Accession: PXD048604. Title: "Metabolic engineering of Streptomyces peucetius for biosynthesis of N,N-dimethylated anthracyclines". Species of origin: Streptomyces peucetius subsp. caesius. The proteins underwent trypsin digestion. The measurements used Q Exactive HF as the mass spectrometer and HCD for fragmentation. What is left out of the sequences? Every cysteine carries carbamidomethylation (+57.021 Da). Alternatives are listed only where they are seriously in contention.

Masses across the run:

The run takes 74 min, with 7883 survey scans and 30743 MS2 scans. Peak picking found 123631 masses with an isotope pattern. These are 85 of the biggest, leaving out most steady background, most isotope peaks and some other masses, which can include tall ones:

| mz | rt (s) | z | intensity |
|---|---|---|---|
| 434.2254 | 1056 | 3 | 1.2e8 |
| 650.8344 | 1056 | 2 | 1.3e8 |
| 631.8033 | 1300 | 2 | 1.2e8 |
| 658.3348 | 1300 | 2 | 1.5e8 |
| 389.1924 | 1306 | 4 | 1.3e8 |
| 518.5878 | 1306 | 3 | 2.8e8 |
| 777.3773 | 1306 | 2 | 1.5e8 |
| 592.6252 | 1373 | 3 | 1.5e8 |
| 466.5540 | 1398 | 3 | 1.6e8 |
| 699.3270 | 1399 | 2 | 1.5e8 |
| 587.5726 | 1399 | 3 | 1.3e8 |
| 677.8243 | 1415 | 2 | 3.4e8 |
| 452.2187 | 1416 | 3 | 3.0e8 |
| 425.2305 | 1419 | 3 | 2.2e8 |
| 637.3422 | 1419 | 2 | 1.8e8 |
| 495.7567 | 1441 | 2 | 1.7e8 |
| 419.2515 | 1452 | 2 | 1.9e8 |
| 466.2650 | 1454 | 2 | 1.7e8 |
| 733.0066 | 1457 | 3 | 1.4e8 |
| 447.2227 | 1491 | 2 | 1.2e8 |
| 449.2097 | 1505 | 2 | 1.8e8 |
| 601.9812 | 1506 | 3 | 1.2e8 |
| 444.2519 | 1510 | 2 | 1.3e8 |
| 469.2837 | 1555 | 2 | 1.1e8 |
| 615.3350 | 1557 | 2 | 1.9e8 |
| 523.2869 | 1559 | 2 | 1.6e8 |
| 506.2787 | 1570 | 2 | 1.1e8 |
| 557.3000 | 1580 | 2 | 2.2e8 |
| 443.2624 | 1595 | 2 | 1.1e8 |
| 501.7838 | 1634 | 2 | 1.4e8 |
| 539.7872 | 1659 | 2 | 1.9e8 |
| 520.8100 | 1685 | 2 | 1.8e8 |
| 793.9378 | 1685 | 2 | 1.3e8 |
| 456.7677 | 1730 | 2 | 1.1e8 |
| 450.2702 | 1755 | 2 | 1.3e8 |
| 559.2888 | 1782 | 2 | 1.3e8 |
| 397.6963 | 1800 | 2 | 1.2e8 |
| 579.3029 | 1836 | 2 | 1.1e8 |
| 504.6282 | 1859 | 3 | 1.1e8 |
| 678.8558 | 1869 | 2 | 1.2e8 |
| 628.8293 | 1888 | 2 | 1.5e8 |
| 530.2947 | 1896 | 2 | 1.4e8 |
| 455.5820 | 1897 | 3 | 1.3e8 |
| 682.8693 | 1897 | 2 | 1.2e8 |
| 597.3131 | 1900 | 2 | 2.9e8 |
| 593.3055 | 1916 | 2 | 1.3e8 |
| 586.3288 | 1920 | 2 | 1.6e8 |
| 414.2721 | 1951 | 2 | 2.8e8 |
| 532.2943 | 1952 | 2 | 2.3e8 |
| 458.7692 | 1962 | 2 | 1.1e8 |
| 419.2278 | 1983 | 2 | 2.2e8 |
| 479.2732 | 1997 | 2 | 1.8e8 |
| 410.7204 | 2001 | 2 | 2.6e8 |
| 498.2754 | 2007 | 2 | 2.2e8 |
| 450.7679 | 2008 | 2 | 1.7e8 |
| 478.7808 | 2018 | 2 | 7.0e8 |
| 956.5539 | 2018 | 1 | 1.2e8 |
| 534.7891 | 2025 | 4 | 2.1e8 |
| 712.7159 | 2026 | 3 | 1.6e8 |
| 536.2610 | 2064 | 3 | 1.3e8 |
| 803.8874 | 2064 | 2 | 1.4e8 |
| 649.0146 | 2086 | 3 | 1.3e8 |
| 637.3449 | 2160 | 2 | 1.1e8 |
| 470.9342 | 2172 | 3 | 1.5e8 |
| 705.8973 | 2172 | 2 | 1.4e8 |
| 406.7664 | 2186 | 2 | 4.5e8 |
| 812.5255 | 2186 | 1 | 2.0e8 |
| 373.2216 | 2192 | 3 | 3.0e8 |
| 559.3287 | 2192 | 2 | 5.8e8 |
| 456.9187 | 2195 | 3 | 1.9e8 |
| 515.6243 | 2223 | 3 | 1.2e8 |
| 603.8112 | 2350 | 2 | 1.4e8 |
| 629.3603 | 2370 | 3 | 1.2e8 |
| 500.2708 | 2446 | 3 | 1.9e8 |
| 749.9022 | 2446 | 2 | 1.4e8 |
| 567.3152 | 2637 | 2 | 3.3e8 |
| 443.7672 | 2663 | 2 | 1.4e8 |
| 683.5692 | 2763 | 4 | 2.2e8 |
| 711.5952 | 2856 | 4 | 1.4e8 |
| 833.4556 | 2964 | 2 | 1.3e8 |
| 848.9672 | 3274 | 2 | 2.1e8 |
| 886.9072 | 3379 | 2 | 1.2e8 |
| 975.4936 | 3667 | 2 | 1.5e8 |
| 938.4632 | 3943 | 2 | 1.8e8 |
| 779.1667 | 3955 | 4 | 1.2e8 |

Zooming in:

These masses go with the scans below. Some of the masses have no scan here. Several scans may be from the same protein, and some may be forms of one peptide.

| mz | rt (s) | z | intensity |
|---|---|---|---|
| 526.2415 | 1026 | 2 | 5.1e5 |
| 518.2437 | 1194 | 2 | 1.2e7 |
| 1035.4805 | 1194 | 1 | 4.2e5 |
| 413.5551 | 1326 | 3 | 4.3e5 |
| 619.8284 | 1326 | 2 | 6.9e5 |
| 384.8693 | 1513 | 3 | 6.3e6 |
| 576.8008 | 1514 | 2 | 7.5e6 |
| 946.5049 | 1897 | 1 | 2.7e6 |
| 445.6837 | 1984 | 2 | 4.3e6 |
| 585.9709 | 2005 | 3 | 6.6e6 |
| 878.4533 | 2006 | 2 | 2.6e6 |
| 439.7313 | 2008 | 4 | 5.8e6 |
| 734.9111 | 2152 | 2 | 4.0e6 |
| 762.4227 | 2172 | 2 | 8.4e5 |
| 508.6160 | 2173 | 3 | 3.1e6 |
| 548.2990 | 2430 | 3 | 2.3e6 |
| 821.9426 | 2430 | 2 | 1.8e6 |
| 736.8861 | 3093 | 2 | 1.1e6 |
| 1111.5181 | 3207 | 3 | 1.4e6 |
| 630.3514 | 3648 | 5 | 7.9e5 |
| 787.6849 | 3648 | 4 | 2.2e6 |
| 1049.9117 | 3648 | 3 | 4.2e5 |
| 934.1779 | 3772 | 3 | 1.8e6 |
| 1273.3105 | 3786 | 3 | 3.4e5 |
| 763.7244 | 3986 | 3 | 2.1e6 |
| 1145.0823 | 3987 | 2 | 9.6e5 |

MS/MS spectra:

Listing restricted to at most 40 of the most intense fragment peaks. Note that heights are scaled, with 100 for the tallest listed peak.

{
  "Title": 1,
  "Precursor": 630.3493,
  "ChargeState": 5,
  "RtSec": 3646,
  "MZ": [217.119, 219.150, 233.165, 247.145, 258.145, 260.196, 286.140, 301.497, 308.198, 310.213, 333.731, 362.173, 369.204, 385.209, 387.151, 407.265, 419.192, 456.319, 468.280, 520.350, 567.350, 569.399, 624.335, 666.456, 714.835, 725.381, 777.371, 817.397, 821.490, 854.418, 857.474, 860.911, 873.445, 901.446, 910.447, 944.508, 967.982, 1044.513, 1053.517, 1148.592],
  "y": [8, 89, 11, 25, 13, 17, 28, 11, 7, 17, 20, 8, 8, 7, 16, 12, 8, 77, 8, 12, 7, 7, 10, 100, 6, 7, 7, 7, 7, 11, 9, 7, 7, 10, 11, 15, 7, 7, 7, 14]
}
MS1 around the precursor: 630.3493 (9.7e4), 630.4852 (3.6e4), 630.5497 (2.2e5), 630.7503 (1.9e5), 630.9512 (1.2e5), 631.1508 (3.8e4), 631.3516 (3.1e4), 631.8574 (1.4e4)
Ion assignments: {"y2 +LK": 260.196, "y4 +PV": 456.319, "y5 +L": 569.399, "y6 +P": 666.456, "y6^2": 333.731, "b2 +FV": 247.145, "b3 +D": 362.173, "b4 +G": 419.192, "b14-18^2": 714.835, "a2": 219.150, "int. DGI": 286.140, "int. PLP": 308.198, "int. LPV": 310.213, "int. VDGI": 385.209, "int. VGDD": 387.151, "int. PLPV": 407.265, "int. PLPVL": 520.350}
Putative peptide: FVDGIVGDDVKDADGRLHTGITSIPLPVLK - 0.60

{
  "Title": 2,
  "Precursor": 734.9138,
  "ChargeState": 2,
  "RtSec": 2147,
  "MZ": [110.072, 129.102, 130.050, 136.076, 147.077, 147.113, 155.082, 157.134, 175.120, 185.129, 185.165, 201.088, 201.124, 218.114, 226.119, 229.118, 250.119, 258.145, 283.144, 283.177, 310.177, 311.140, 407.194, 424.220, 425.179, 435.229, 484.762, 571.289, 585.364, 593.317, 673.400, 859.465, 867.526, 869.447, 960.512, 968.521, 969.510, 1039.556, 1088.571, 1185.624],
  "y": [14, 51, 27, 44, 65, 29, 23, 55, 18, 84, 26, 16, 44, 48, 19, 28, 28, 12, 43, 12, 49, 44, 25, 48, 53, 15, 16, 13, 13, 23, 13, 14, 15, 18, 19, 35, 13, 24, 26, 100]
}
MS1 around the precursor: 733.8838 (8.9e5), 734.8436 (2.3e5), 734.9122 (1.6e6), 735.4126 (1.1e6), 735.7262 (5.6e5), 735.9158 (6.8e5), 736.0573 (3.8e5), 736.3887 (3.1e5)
Ion assignments: {"y1 +Q": 147.077, "y2 +A": 218.114, "y6": 673.400, "y8 +AD": 859.465, "y9 +T": 960.512, "y11 +GA": 1088.571, "y12 +P": 1185.624, "y12^2": 593.317, "b2 +AL": 185.129, "y1-17": 130.050, "y2-17": 201.088, "a2": 157.134, "int. PGA": 226.119}
Putative peptide: ALVPGATADRTVVAQ - 0.99

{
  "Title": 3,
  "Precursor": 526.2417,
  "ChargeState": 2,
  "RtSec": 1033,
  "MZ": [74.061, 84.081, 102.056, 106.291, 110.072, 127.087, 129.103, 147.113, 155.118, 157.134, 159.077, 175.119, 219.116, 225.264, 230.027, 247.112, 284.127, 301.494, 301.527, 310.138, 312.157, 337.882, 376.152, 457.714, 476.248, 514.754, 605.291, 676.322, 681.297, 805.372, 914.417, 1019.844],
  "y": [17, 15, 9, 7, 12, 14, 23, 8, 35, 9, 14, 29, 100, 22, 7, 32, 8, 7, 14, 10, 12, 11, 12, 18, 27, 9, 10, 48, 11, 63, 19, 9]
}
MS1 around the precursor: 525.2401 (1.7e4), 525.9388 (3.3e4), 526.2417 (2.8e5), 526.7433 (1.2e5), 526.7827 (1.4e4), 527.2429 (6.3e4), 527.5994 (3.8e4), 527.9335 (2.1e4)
Ion assignments: {"y1 +R": 175.119, "y4 +ATE": 476.248, "y5 +E": 605.291, "y6 +A": 676.322, "y7 +E": 805.372, "b2 +M[+15.9949]V": 247.112, "b3 +E": 376.152, "b3-64": 312.157, "a2": 219.116, "T immonium": 74.061, "E immonium": 102.056}
Putative peptide: M[+15.9949]VEAEATER - 0.99

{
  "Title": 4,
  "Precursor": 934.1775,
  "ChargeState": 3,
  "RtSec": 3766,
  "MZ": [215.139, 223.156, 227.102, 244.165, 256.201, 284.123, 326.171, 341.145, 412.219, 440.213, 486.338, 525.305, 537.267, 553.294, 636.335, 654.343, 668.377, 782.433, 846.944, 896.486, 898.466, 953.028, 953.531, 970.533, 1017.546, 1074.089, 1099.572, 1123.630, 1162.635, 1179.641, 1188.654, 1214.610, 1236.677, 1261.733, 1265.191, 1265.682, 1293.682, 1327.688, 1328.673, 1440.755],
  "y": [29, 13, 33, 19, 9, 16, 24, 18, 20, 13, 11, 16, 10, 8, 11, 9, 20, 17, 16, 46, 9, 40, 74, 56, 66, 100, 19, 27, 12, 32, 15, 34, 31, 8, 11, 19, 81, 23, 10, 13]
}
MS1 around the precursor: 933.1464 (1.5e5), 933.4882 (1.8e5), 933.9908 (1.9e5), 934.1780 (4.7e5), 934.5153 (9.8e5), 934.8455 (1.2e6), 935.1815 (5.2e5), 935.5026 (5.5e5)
Ion assignments: {"y4": 486.338, "y9": 953.531, "y11 +PE": 1179.641, "y12^2 +R": 668.377, "y14^2 +VE": 782.433, "y15^2 +E": 846.944, "y17^2 +IV": 953.028, "y18^2 +E": 1017.546, "y19^2 +L": 1074.089, "y20^2 +V": 1123.630, "y22^2 +PE": 1236.677, "y23^2 +G": 1265.191, "y24^2 +G": 1293.682, "b2 +TL": 215.139, "b7": 654.343, "b9 +LE": 896.486, "b6-18": 537.267, "b7-18": 636.335, "a3": 244.165, "int. PE": 227.102, "int. GPE": 284.123, "int. PEV": 326.171, "int. GGPE": 341.145, "y23^2 iso1": 1265.682}
Putative peptide: TLGGPEVLEIVEVERPEPGPSEVLVR - 0.99

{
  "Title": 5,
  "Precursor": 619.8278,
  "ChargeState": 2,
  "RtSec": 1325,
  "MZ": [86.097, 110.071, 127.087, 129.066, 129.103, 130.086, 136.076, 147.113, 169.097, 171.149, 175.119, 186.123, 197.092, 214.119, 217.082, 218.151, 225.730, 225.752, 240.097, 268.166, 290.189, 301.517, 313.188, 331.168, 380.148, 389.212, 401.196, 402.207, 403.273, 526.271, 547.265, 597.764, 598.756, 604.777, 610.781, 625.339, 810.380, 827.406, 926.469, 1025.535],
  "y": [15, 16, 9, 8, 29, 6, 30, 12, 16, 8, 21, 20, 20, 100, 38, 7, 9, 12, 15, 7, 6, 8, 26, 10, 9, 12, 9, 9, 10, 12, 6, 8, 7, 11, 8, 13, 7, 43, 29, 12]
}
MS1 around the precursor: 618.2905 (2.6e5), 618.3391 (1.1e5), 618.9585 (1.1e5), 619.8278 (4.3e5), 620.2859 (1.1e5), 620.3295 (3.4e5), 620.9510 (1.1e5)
Ion assignments: {"y1 +K": 147.113, "y2 +A": 218.151, "y4 +GN": 389.212, "y5 +H": 526.271, "y6 +V": 625.339, "y8 +SD": 827.406, "y9 +V": 926.469, "y10 +V": 1025.535, "b2 +VN": 214.119, "b3 +V": 313.188, "y1-18": 129.103, "y1-17": 130.086, "y8-17": 810.380, "b2-17": 197.092, "a2": 186.123, "H immonium": 110.071}
Putative peptide: VNVVSDVHGNAK - 0.99
From: Metallophosphoesterase (OGH68_09340, A0ABY6II80)

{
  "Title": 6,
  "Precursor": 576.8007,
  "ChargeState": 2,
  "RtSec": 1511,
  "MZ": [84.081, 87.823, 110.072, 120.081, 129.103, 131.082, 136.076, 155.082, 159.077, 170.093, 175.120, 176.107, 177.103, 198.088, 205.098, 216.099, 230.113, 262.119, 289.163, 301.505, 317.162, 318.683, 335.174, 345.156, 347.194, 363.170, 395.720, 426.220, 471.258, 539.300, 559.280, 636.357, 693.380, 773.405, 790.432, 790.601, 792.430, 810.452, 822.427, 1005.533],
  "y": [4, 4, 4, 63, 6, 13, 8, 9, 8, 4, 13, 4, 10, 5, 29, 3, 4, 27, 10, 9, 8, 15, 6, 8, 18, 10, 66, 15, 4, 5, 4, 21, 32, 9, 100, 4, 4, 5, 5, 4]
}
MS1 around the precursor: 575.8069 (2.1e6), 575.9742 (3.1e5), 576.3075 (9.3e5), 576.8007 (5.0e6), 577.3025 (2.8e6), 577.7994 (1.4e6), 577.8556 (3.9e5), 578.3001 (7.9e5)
Ion assignments: {"y1 +R": 175.120, "y2 +N": 289.163, "y3 +H": 426.220, "y4 +L": 539.300, "y5 +P": 636.357, "y5^2": 318.683, "y6 +G": 693.380, "y6^2": 347.194, "y7 +P": 790.432, "y7^2": 395.720, "y10 +GGT": 1005.533, "b2 +FG": 205.098, "b3 +G": 262.119, "b4 +T": 363.170, "y7-17": 773.405, "b4-18": 345.156, "a2": 177.103, "a4": 335.174, "int. GT-28": 131.082, "int. PG": 155.082, "int. GT": 159.077, "int. GGT-18": 198.088, "int. GGT": 216.099, "H immonium": 110.072, "F immonium": 120.081}
Putative peptide: FGGTPGPLHNR - 0.99

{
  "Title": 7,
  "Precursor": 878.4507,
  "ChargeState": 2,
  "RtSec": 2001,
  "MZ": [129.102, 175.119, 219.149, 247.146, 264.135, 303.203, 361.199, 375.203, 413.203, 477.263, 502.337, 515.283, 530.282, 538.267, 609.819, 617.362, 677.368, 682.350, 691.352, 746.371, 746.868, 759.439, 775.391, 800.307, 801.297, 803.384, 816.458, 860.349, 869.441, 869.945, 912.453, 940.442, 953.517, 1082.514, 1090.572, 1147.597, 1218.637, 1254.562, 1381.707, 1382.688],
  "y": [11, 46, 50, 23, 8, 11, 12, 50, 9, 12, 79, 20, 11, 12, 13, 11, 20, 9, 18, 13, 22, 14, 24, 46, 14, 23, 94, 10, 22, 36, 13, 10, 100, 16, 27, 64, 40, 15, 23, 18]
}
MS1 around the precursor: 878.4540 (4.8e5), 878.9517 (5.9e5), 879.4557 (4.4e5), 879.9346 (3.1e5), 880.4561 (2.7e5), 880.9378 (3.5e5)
Ion assignments: {"y1 +R": 175.119, "y4 +TLL": 502.337, "y5 +D": 617.362, "y7 +AA": 759.439, "y8 +G": 816.458, "y9 +H": 953.517, "y9^2": 477.263, "y10 +H": 1090.572, "y11 +G": 1147.597, "y12 +A": 1218.637, "y12^2": 609.819, "y13 +Y": 1381.707, "y13^2": 691.352, "b2 +FV": 247.146, "b3 +Q": 375.203, "b4 +Y": 538.267, "b7 +AGH": 803.384, "b8 +H": 940.442, "b12": 1254.562, "y13-18^2": 682.350, "y14-18^2": 746.371, "y14-17^2": 746.868, "a2": 219.149, "a7": 775.391, "a8": 912.453, "p-18^2": 869.441, "p-17^2": 869.945}
Putative peptide: FVQYAGHHGAADTLLR - 0.99

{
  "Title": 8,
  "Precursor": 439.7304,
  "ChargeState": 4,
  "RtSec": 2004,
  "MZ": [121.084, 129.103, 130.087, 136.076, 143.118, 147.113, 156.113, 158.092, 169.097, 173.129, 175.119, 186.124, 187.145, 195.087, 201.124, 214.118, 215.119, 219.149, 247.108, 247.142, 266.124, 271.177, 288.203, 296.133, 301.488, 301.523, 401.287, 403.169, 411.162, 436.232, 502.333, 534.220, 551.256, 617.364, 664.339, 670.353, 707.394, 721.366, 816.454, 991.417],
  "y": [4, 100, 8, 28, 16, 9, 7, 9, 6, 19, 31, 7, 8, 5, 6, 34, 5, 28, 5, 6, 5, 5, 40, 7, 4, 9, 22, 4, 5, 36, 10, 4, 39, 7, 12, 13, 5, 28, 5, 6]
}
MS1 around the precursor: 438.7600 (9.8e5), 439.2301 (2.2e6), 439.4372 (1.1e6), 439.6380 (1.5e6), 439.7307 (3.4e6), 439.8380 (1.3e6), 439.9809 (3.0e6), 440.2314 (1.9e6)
The same neutral mass as scan 7, at another charge and at about the same time. Shared peaks include that scan's b2, y1, y4, y5 and y8.
Ion assignments: {"y1 +R": 175.119, "y2 +L": 288.203, "y3 +L": 401.287, "y4 +T": 502.333, "y5 +D": 617.364, "y8 +GAA": 816.454, "b2 +FV": 247.142, "y1-17": 158.092, "y2-17": 271.177, "a2": 219.149, "int. AGH": 266.124, "Y immonium": 136.076}
Putative peptide: FVQYAGHHGAADTLLR - 0.90

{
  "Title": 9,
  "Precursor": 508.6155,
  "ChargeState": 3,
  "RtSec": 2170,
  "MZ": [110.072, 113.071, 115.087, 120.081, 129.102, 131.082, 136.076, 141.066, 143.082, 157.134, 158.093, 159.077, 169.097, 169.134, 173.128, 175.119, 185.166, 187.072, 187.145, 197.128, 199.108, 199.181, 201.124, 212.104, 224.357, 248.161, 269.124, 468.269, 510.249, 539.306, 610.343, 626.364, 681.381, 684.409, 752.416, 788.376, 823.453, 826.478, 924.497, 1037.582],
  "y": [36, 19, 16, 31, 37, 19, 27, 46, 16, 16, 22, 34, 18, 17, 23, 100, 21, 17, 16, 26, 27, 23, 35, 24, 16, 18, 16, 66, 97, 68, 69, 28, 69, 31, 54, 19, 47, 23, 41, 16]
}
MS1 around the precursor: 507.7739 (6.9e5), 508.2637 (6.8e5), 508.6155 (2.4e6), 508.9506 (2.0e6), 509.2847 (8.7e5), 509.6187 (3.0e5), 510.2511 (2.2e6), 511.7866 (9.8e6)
Ion assignments: {"y1 +R": 175.119, "y4 +GVH": 468.269, "y5 +A": 539.306, "y6 +A": 610.343, "y7 +A": 681.381, "y8 +A": 752.416, "y9 +A": 823.453, "y10 +T": 924.497, "y11 +L": 1037.582, "b2 +GT": 159.077, "y1-17": 158.093, "b2-18": 141.066, "b3-18": 269.124, "a2": 131.082, "int. AA-28": 115.087, "int. AA": 143.082, "int. TV-28": 173.128, "int. TV": 201.124, "H immonium": 110.072}
Putative peptide: GTQTVLTAAAAAGVHR - 0.99
From: SDR family oxidoreductase (OGH68_24315, A0ABY6IEY5)

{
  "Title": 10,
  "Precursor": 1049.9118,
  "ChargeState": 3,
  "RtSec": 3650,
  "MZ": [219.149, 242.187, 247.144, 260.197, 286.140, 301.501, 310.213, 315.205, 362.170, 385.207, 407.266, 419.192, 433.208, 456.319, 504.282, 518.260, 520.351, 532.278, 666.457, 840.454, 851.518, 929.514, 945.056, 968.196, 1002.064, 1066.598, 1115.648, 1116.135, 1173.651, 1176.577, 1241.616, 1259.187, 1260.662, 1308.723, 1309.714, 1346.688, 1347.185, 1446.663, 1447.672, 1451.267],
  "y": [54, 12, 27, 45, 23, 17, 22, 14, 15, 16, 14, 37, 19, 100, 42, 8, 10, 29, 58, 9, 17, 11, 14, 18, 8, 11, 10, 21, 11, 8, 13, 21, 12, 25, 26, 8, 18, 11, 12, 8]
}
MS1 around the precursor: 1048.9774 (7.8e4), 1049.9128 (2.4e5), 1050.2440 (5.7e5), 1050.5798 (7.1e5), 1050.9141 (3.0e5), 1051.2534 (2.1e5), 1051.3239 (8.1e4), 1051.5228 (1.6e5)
Ion assignments: {"y2 +LK": 260.197, "y4 +PV": 456.319, "y6 +PL": 666.457, "y16^2": 851.518, "y19^2 +DAD": 1002.064, "y21^2 +VK": 1115.648, "y24^2 +GDD": 1259.187, "y25^2 +V": 1308.723, "y27^3 +GI": 929.514, "y28^2 +D": 1451.267, "b2 +FV": 247.144, "b3 +D": 362.170, "b4 +G": 419.192, "b5 +I": 532.278, "b14": 1446.663, "b24^2": 1241.616, "b26^2 +PL": 1346.688, "y2-18": 242.187, "b23-17^2": 1176.577, "a2": 219.149, "a5": 504.282, "int. DGI": 286.140, "int. LPV": 310.213, "int. VDGI": 385.207, "int. PLPV": 407.266, "int. PLPVL": 520.351, "b26^2 iso1": 1347.185, "b14 iso1": 1447.672}
Putative peptide: FVDGIVGDDVKDADGRLHTGITSIPLPVLK - 0.90

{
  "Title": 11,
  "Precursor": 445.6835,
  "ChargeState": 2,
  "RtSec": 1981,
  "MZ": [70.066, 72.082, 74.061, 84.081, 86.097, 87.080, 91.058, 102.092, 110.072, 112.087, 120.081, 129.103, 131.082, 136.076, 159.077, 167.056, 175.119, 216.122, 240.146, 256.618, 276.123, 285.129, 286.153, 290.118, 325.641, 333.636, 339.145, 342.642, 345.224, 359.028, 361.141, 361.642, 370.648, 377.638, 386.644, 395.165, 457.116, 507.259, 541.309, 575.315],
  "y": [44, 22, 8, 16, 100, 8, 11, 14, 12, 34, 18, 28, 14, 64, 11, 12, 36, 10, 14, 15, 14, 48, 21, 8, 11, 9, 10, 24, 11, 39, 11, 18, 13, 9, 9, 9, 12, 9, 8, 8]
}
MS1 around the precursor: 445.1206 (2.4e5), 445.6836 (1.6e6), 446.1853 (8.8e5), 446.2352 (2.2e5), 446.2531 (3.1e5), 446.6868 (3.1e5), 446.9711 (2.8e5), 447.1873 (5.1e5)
Ion assignments: -
Putative peptide: no peptide assigned

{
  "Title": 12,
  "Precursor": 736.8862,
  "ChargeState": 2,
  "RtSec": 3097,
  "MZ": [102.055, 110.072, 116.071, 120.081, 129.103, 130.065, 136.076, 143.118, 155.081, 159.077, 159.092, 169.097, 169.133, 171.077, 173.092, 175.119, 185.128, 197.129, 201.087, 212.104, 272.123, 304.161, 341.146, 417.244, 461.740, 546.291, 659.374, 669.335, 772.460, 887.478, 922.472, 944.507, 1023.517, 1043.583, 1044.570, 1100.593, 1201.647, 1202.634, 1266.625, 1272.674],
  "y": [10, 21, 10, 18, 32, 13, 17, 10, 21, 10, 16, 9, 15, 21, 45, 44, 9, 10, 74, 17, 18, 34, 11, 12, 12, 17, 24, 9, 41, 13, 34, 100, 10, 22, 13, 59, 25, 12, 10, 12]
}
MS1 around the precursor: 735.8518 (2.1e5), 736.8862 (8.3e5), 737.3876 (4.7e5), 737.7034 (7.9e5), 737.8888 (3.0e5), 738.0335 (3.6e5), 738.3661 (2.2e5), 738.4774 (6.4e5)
Ion assignments: {"y1 +R": 175.119, "y2 +E": 304.161, "y3 +I": 417.244, "y4 +E": 546.291, "y5 +L": 659.374, "y6 +L": 772.460, "y7 +D": 887.478, "y8 +G": 944.507, "y9 +V": 1043.583, "y10 +G": 1100.593, "y11 +T": 1201.647, "y12 +A": 1272.674, "b2 +AE": 201.087, "b3 +A": 272.123, "a2": 173.092, "int. TG": 159.077, "E immonium": 102.055}
Putative peptide: AEATGVGDLLEIER - 0.99
From: SDR family oxidoreductase (OGH68_24315, A0ABY6IEY5)

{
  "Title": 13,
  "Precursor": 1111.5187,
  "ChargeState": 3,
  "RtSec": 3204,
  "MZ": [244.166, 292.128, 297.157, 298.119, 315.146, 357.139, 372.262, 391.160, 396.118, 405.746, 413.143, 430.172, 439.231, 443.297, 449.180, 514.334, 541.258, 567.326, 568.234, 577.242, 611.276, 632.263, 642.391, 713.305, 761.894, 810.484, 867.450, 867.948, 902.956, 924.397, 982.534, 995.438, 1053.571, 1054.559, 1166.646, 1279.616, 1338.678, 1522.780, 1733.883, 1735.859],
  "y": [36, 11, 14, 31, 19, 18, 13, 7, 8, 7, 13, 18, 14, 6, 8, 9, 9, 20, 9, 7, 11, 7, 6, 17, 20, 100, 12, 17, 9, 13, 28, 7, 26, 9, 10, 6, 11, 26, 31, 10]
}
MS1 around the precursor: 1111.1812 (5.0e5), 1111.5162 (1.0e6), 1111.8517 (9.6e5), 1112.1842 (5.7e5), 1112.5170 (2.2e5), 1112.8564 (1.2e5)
Ion assignments: {"y2 +PK": 244.166, "y3 +K": 372.262, "y4 +A": 443.297, "y5 +A": 514.334, "y6 +Q": 642.391, "y8 +PA": 810.484, "y8^2": 405.746, "y10 +GD": 982.534, "y11 +A": 1053.571, "y12 +L": 1166.646, "y16": 1522.780, "y16^2": 761.894, "y18 +PN": 1733.883, "y18^2": 867.450, "y19^2 +A": 902.956, "b2 +WQ": 315.146, "b3 +D": 430.172, "b4 +F": 577.242, "b2-17": 298.119, "b3-17": 413.143, "int. YQ": 292.128, "int. QAP": 297.157, "int. PSGD": 357.139, "int. QDF": 391.160, "int. PAQAA": 439.231, "int. DFW": 449.180, "int. PAQAAK": 567.326, "int. PNPSGD": 568.234, "y18^2 iso1": 867.948}
Putative peptide: WQDFWDAEGTYQAPNPSGDLAGDPAQAAKPK selected as M+1 - 0.98

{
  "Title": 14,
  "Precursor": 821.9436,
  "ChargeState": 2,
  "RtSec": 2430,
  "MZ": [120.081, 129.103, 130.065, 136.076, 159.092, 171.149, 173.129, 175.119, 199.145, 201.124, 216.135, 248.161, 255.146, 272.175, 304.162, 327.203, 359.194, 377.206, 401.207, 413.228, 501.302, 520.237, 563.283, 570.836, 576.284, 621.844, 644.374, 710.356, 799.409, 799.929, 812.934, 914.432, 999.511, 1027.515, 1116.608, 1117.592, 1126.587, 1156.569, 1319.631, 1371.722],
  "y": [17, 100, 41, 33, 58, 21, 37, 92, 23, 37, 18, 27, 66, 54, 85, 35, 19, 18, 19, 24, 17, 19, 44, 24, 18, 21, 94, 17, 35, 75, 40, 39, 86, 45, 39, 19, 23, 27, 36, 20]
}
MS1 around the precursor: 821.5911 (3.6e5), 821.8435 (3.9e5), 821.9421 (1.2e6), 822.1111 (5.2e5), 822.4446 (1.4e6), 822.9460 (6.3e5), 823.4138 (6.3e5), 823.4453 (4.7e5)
Ion assignments: {"y1 +R": 175.119, "y2 +P": 272.175, "y6": 644.374, "y11^2": 621.844, "b2 +SL": 201.124, "b4 +AE": 401.207, "b9": 999.511, "b13": 1371.722, "y2-17": 255.146, "y9-17": 1027.515, "y10-17": 1126.587, "a2": 173.129, "p-18^2": 812.934, "int. VV-28": 171.149, "int. VV": 199.145}
Putative peptide: SLAEVVREDGTLTPR - 0.90

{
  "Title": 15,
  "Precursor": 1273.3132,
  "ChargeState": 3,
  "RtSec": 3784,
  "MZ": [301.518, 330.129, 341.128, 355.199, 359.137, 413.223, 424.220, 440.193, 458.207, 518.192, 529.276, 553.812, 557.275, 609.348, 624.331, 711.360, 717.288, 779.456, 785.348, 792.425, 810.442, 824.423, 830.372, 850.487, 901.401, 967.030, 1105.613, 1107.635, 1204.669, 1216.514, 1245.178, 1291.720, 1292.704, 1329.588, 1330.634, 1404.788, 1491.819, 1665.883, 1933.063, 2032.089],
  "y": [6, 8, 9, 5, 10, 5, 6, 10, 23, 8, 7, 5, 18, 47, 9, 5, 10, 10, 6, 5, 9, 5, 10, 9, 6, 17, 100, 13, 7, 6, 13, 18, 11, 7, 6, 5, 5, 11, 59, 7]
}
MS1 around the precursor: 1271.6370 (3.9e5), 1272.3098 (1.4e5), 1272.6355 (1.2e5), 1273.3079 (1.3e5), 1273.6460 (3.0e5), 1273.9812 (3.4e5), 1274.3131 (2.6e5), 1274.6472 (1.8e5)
Ion assignments: {"y3 +THR": 413.223, "y5 +PV": 609.348, "y7 +GI": 779.456, "y8 +A": 850.487, "y11 +PSA": 1105.613, "y12 +V": 1204.669, "y13 +S": 1291.720, "y14 +I": 1404.788, "y15 +S": 1491.819, "y17 +SS": 1665.883, "y20 +PGI": 1933.063, "y20^2": 967.030, "y21 +V": 2032.089, "y25^2": 1245.178, "b5": 518.192, "b7 +QA": 717.288, "b8 +L": 830.372, "b9 +A": 901.401, "b12 +EEG": 1216.514, "b13 +I": 1329.588, "y23-18^2": 1107.635, "y26-18^2": 1292.704, "int. EEA": 330.129, "int. PCT-18": 341.128, "int. PGIS": 355.199, "int. PCT": 359.137, "int. PCTV": 458.207, "int. PCTVV": 557.275}
Putative peptide: GMEEAQALAEEGIPCTVVPGISSSISVPSAAGIPVTHR - 0.90

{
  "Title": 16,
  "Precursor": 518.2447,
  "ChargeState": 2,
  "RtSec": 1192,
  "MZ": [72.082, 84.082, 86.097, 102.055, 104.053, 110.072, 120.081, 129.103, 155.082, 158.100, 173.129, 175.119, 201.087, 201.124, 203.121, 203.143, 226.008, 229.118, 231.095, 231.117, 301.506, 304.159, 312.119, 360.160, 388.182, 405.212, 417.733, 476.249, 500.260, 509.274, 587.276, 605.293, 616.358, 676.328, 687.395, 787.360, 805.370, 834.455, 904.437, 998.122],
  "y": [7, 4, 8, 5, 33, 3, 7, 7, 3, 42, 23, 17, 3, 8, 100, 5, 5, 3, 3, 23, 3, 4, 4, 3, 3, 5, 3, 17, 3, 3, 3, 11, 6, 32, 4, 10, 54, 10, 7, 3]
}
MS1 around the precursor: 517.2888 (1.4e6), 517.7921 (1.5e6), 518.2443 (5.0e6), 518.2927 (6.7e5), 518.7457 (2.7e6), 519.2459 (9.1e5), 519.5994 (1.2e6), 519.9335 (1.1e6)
Against scan 3, the neutral mass is about 15.99 Da lighter. The peaks in common include that scan's y1, y4, y5, y6 and y7. Shifted by that mass: scan 3's b2 to 231.117, b3 to 360.160.
Ion assignments: {"y1 +R": 175.119, "y2 +E": 304.159, "y3 +T": 405.212, "y4 +A": 476.249, "y5 +E": 605.293, "y6 +A": 676.328, "y7 +E": 805.370, "y8 +V": 904.437, "b2 +MV": 231.117, "b3 +E": 360.160, "y3-17": 388.182, "y5-18": 587.276, "y7-18": 787.360, "a2": 203.121, "int. EA": 201.087, "int. VE-28": 201.124, "int. VE": 229.118, "V immonium": 72.082, "E immonium": 102.055, "M immonium": 104.053}
Putative peptide: MVEAEATER - 0.99

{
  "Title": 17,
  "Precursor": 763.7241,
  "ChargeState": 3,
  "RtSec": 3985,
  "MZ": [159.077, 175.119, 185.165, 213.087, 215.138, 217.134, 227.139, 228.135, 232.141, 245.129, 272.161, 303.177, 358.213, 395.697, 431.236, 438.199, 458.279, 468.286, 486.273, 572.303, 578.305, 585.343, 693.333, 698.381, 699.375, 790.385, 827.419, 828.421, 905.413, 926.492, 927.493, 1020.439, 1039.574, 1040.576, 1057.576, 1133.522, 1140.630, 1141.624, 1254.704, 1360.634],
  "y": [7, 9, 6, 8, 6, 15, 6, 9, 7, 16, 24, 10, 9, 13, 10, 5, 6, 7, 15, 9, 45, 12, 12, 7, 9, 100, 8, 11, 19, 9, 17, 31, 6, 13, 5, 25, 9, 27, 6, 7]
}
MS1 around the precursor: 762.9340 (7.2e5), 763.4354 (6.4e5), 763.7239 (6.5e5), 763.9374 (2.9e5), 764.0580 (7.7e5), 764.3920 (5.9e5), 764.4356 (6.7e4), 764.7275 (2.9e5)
Ion assignments: {"y1 +R": 175.119, "y2 +G": 232.141, "y3 +A": 303.177, "y4 +Q": 431.236, "y5 +F": 578.305, "y6 +D": 693.333, "y7 +P": 790.385, "y7^2": 395.697, "y8 +D": 905.413, "y9 +D": 1020.439, "y10 +L": 1133.522, "b6": 572.303, "b11": 1057.576, "int. DP": 213.087, "int. PF-28": 217.134, "int. NL": 228.135, "int. PF": 245.129, "int. LPF": 358.213, "int. PFLGA": 486.273, "int. PFLGAV": 585.343}
Putative peptide: GVSTNLPFLGAVLDDPDFQAGR - 0.99

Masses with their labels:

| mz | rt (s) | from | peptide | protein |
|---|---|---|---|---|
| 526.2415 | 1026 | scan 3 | M[+15.9949]VEAEATER | - |
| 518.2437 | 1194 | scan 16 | MVEAEATER | - |
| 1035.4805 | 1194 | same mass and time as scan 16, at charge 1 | MVEAEATER | - |
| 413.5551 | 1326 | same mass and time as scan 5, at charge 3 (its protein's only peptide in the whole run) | VNVVSDVHGNAK | Metallophosphoesterase (A0ABY6II80) (rests on one peptide) |
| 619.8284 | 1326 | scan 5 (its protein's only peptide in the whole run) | VNVVSDVHGNAK | Metallophosphoesterase (A0ABY6II80) (rests on one peptide) |
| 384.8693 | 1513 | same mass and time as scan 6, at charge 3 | FGGTPGPLHNR | - |
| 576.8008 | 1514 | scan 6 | FGGTPGPLHNR | - |
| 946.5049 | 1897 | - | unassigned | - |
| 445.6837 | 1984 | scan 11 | unassigned | - |
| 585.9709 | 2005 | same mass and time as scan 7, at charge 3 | FVQYAGHHGAADTLLR | - |
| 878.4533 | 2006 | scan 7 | FVQYAGHHGAADTLLR | - |
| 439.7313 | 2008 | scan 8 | FVQYAGHHGAADTLLR | - |
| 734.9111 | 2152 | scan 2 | ALVPGATADRTVVAQ | - |
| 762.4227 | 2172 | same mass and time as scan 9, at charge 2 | GTQTVLTAAAAAGVHR | SDR family oxidoreductase (A0ABY6IEY5) |
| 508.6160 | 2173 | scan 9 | GTQTVLTAAAAAGVHR | SDR family oxidoreductase (A0ABY6IEY5) |
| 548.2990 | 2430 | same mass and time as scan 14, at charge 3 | SLAEVVREDGTLTPR | - |
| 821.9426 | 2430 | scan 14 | SLAEVVREDGTLTPR | - |
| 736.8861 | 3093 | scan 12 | AEATGVGDLLEIER | SDR family oxidoreductase (A0ABY6IEY5) |
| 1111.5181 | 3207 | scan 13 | WQDFWDAEGTYQAPNPSGDLAGDPAQAAKPK selected as M+1 | - |
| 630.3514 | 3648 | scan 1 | FVDGIVGDDVKDADGRLHTGITSIPLPVLK (uncertain) | - |
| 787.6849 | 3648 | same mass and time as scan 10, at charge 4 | FVDGIVGDDVKDADGRLHTGITSIPLPVLK | - |
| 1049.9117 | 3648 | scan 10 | FVDGIVGDDVKDADGRLHTGITSIPLPVLK | - |
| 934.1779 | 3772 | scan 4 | TLGGPEVLEIVEVERPEPGPSEVLVR | - |
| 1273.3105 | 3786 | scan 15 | GMEEAQALAEEGIPCTVVPGISSSISVPSAAGIPVTHR | - |
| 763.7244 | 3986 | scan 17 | GVSTNLPFLGAVLDDPDFQAGR | - |
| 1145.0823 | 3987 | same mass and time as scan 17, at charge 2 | GVSTNLPFLGAVLDDPDFQAGR | - |

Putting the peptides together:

- Scans 9 and 12: 2 peptides of SDR family oxidoreductase (OGH68_24315, A0ABY6IEY5). These scans cover residues 114-129 and 159-172 of its 375 residues.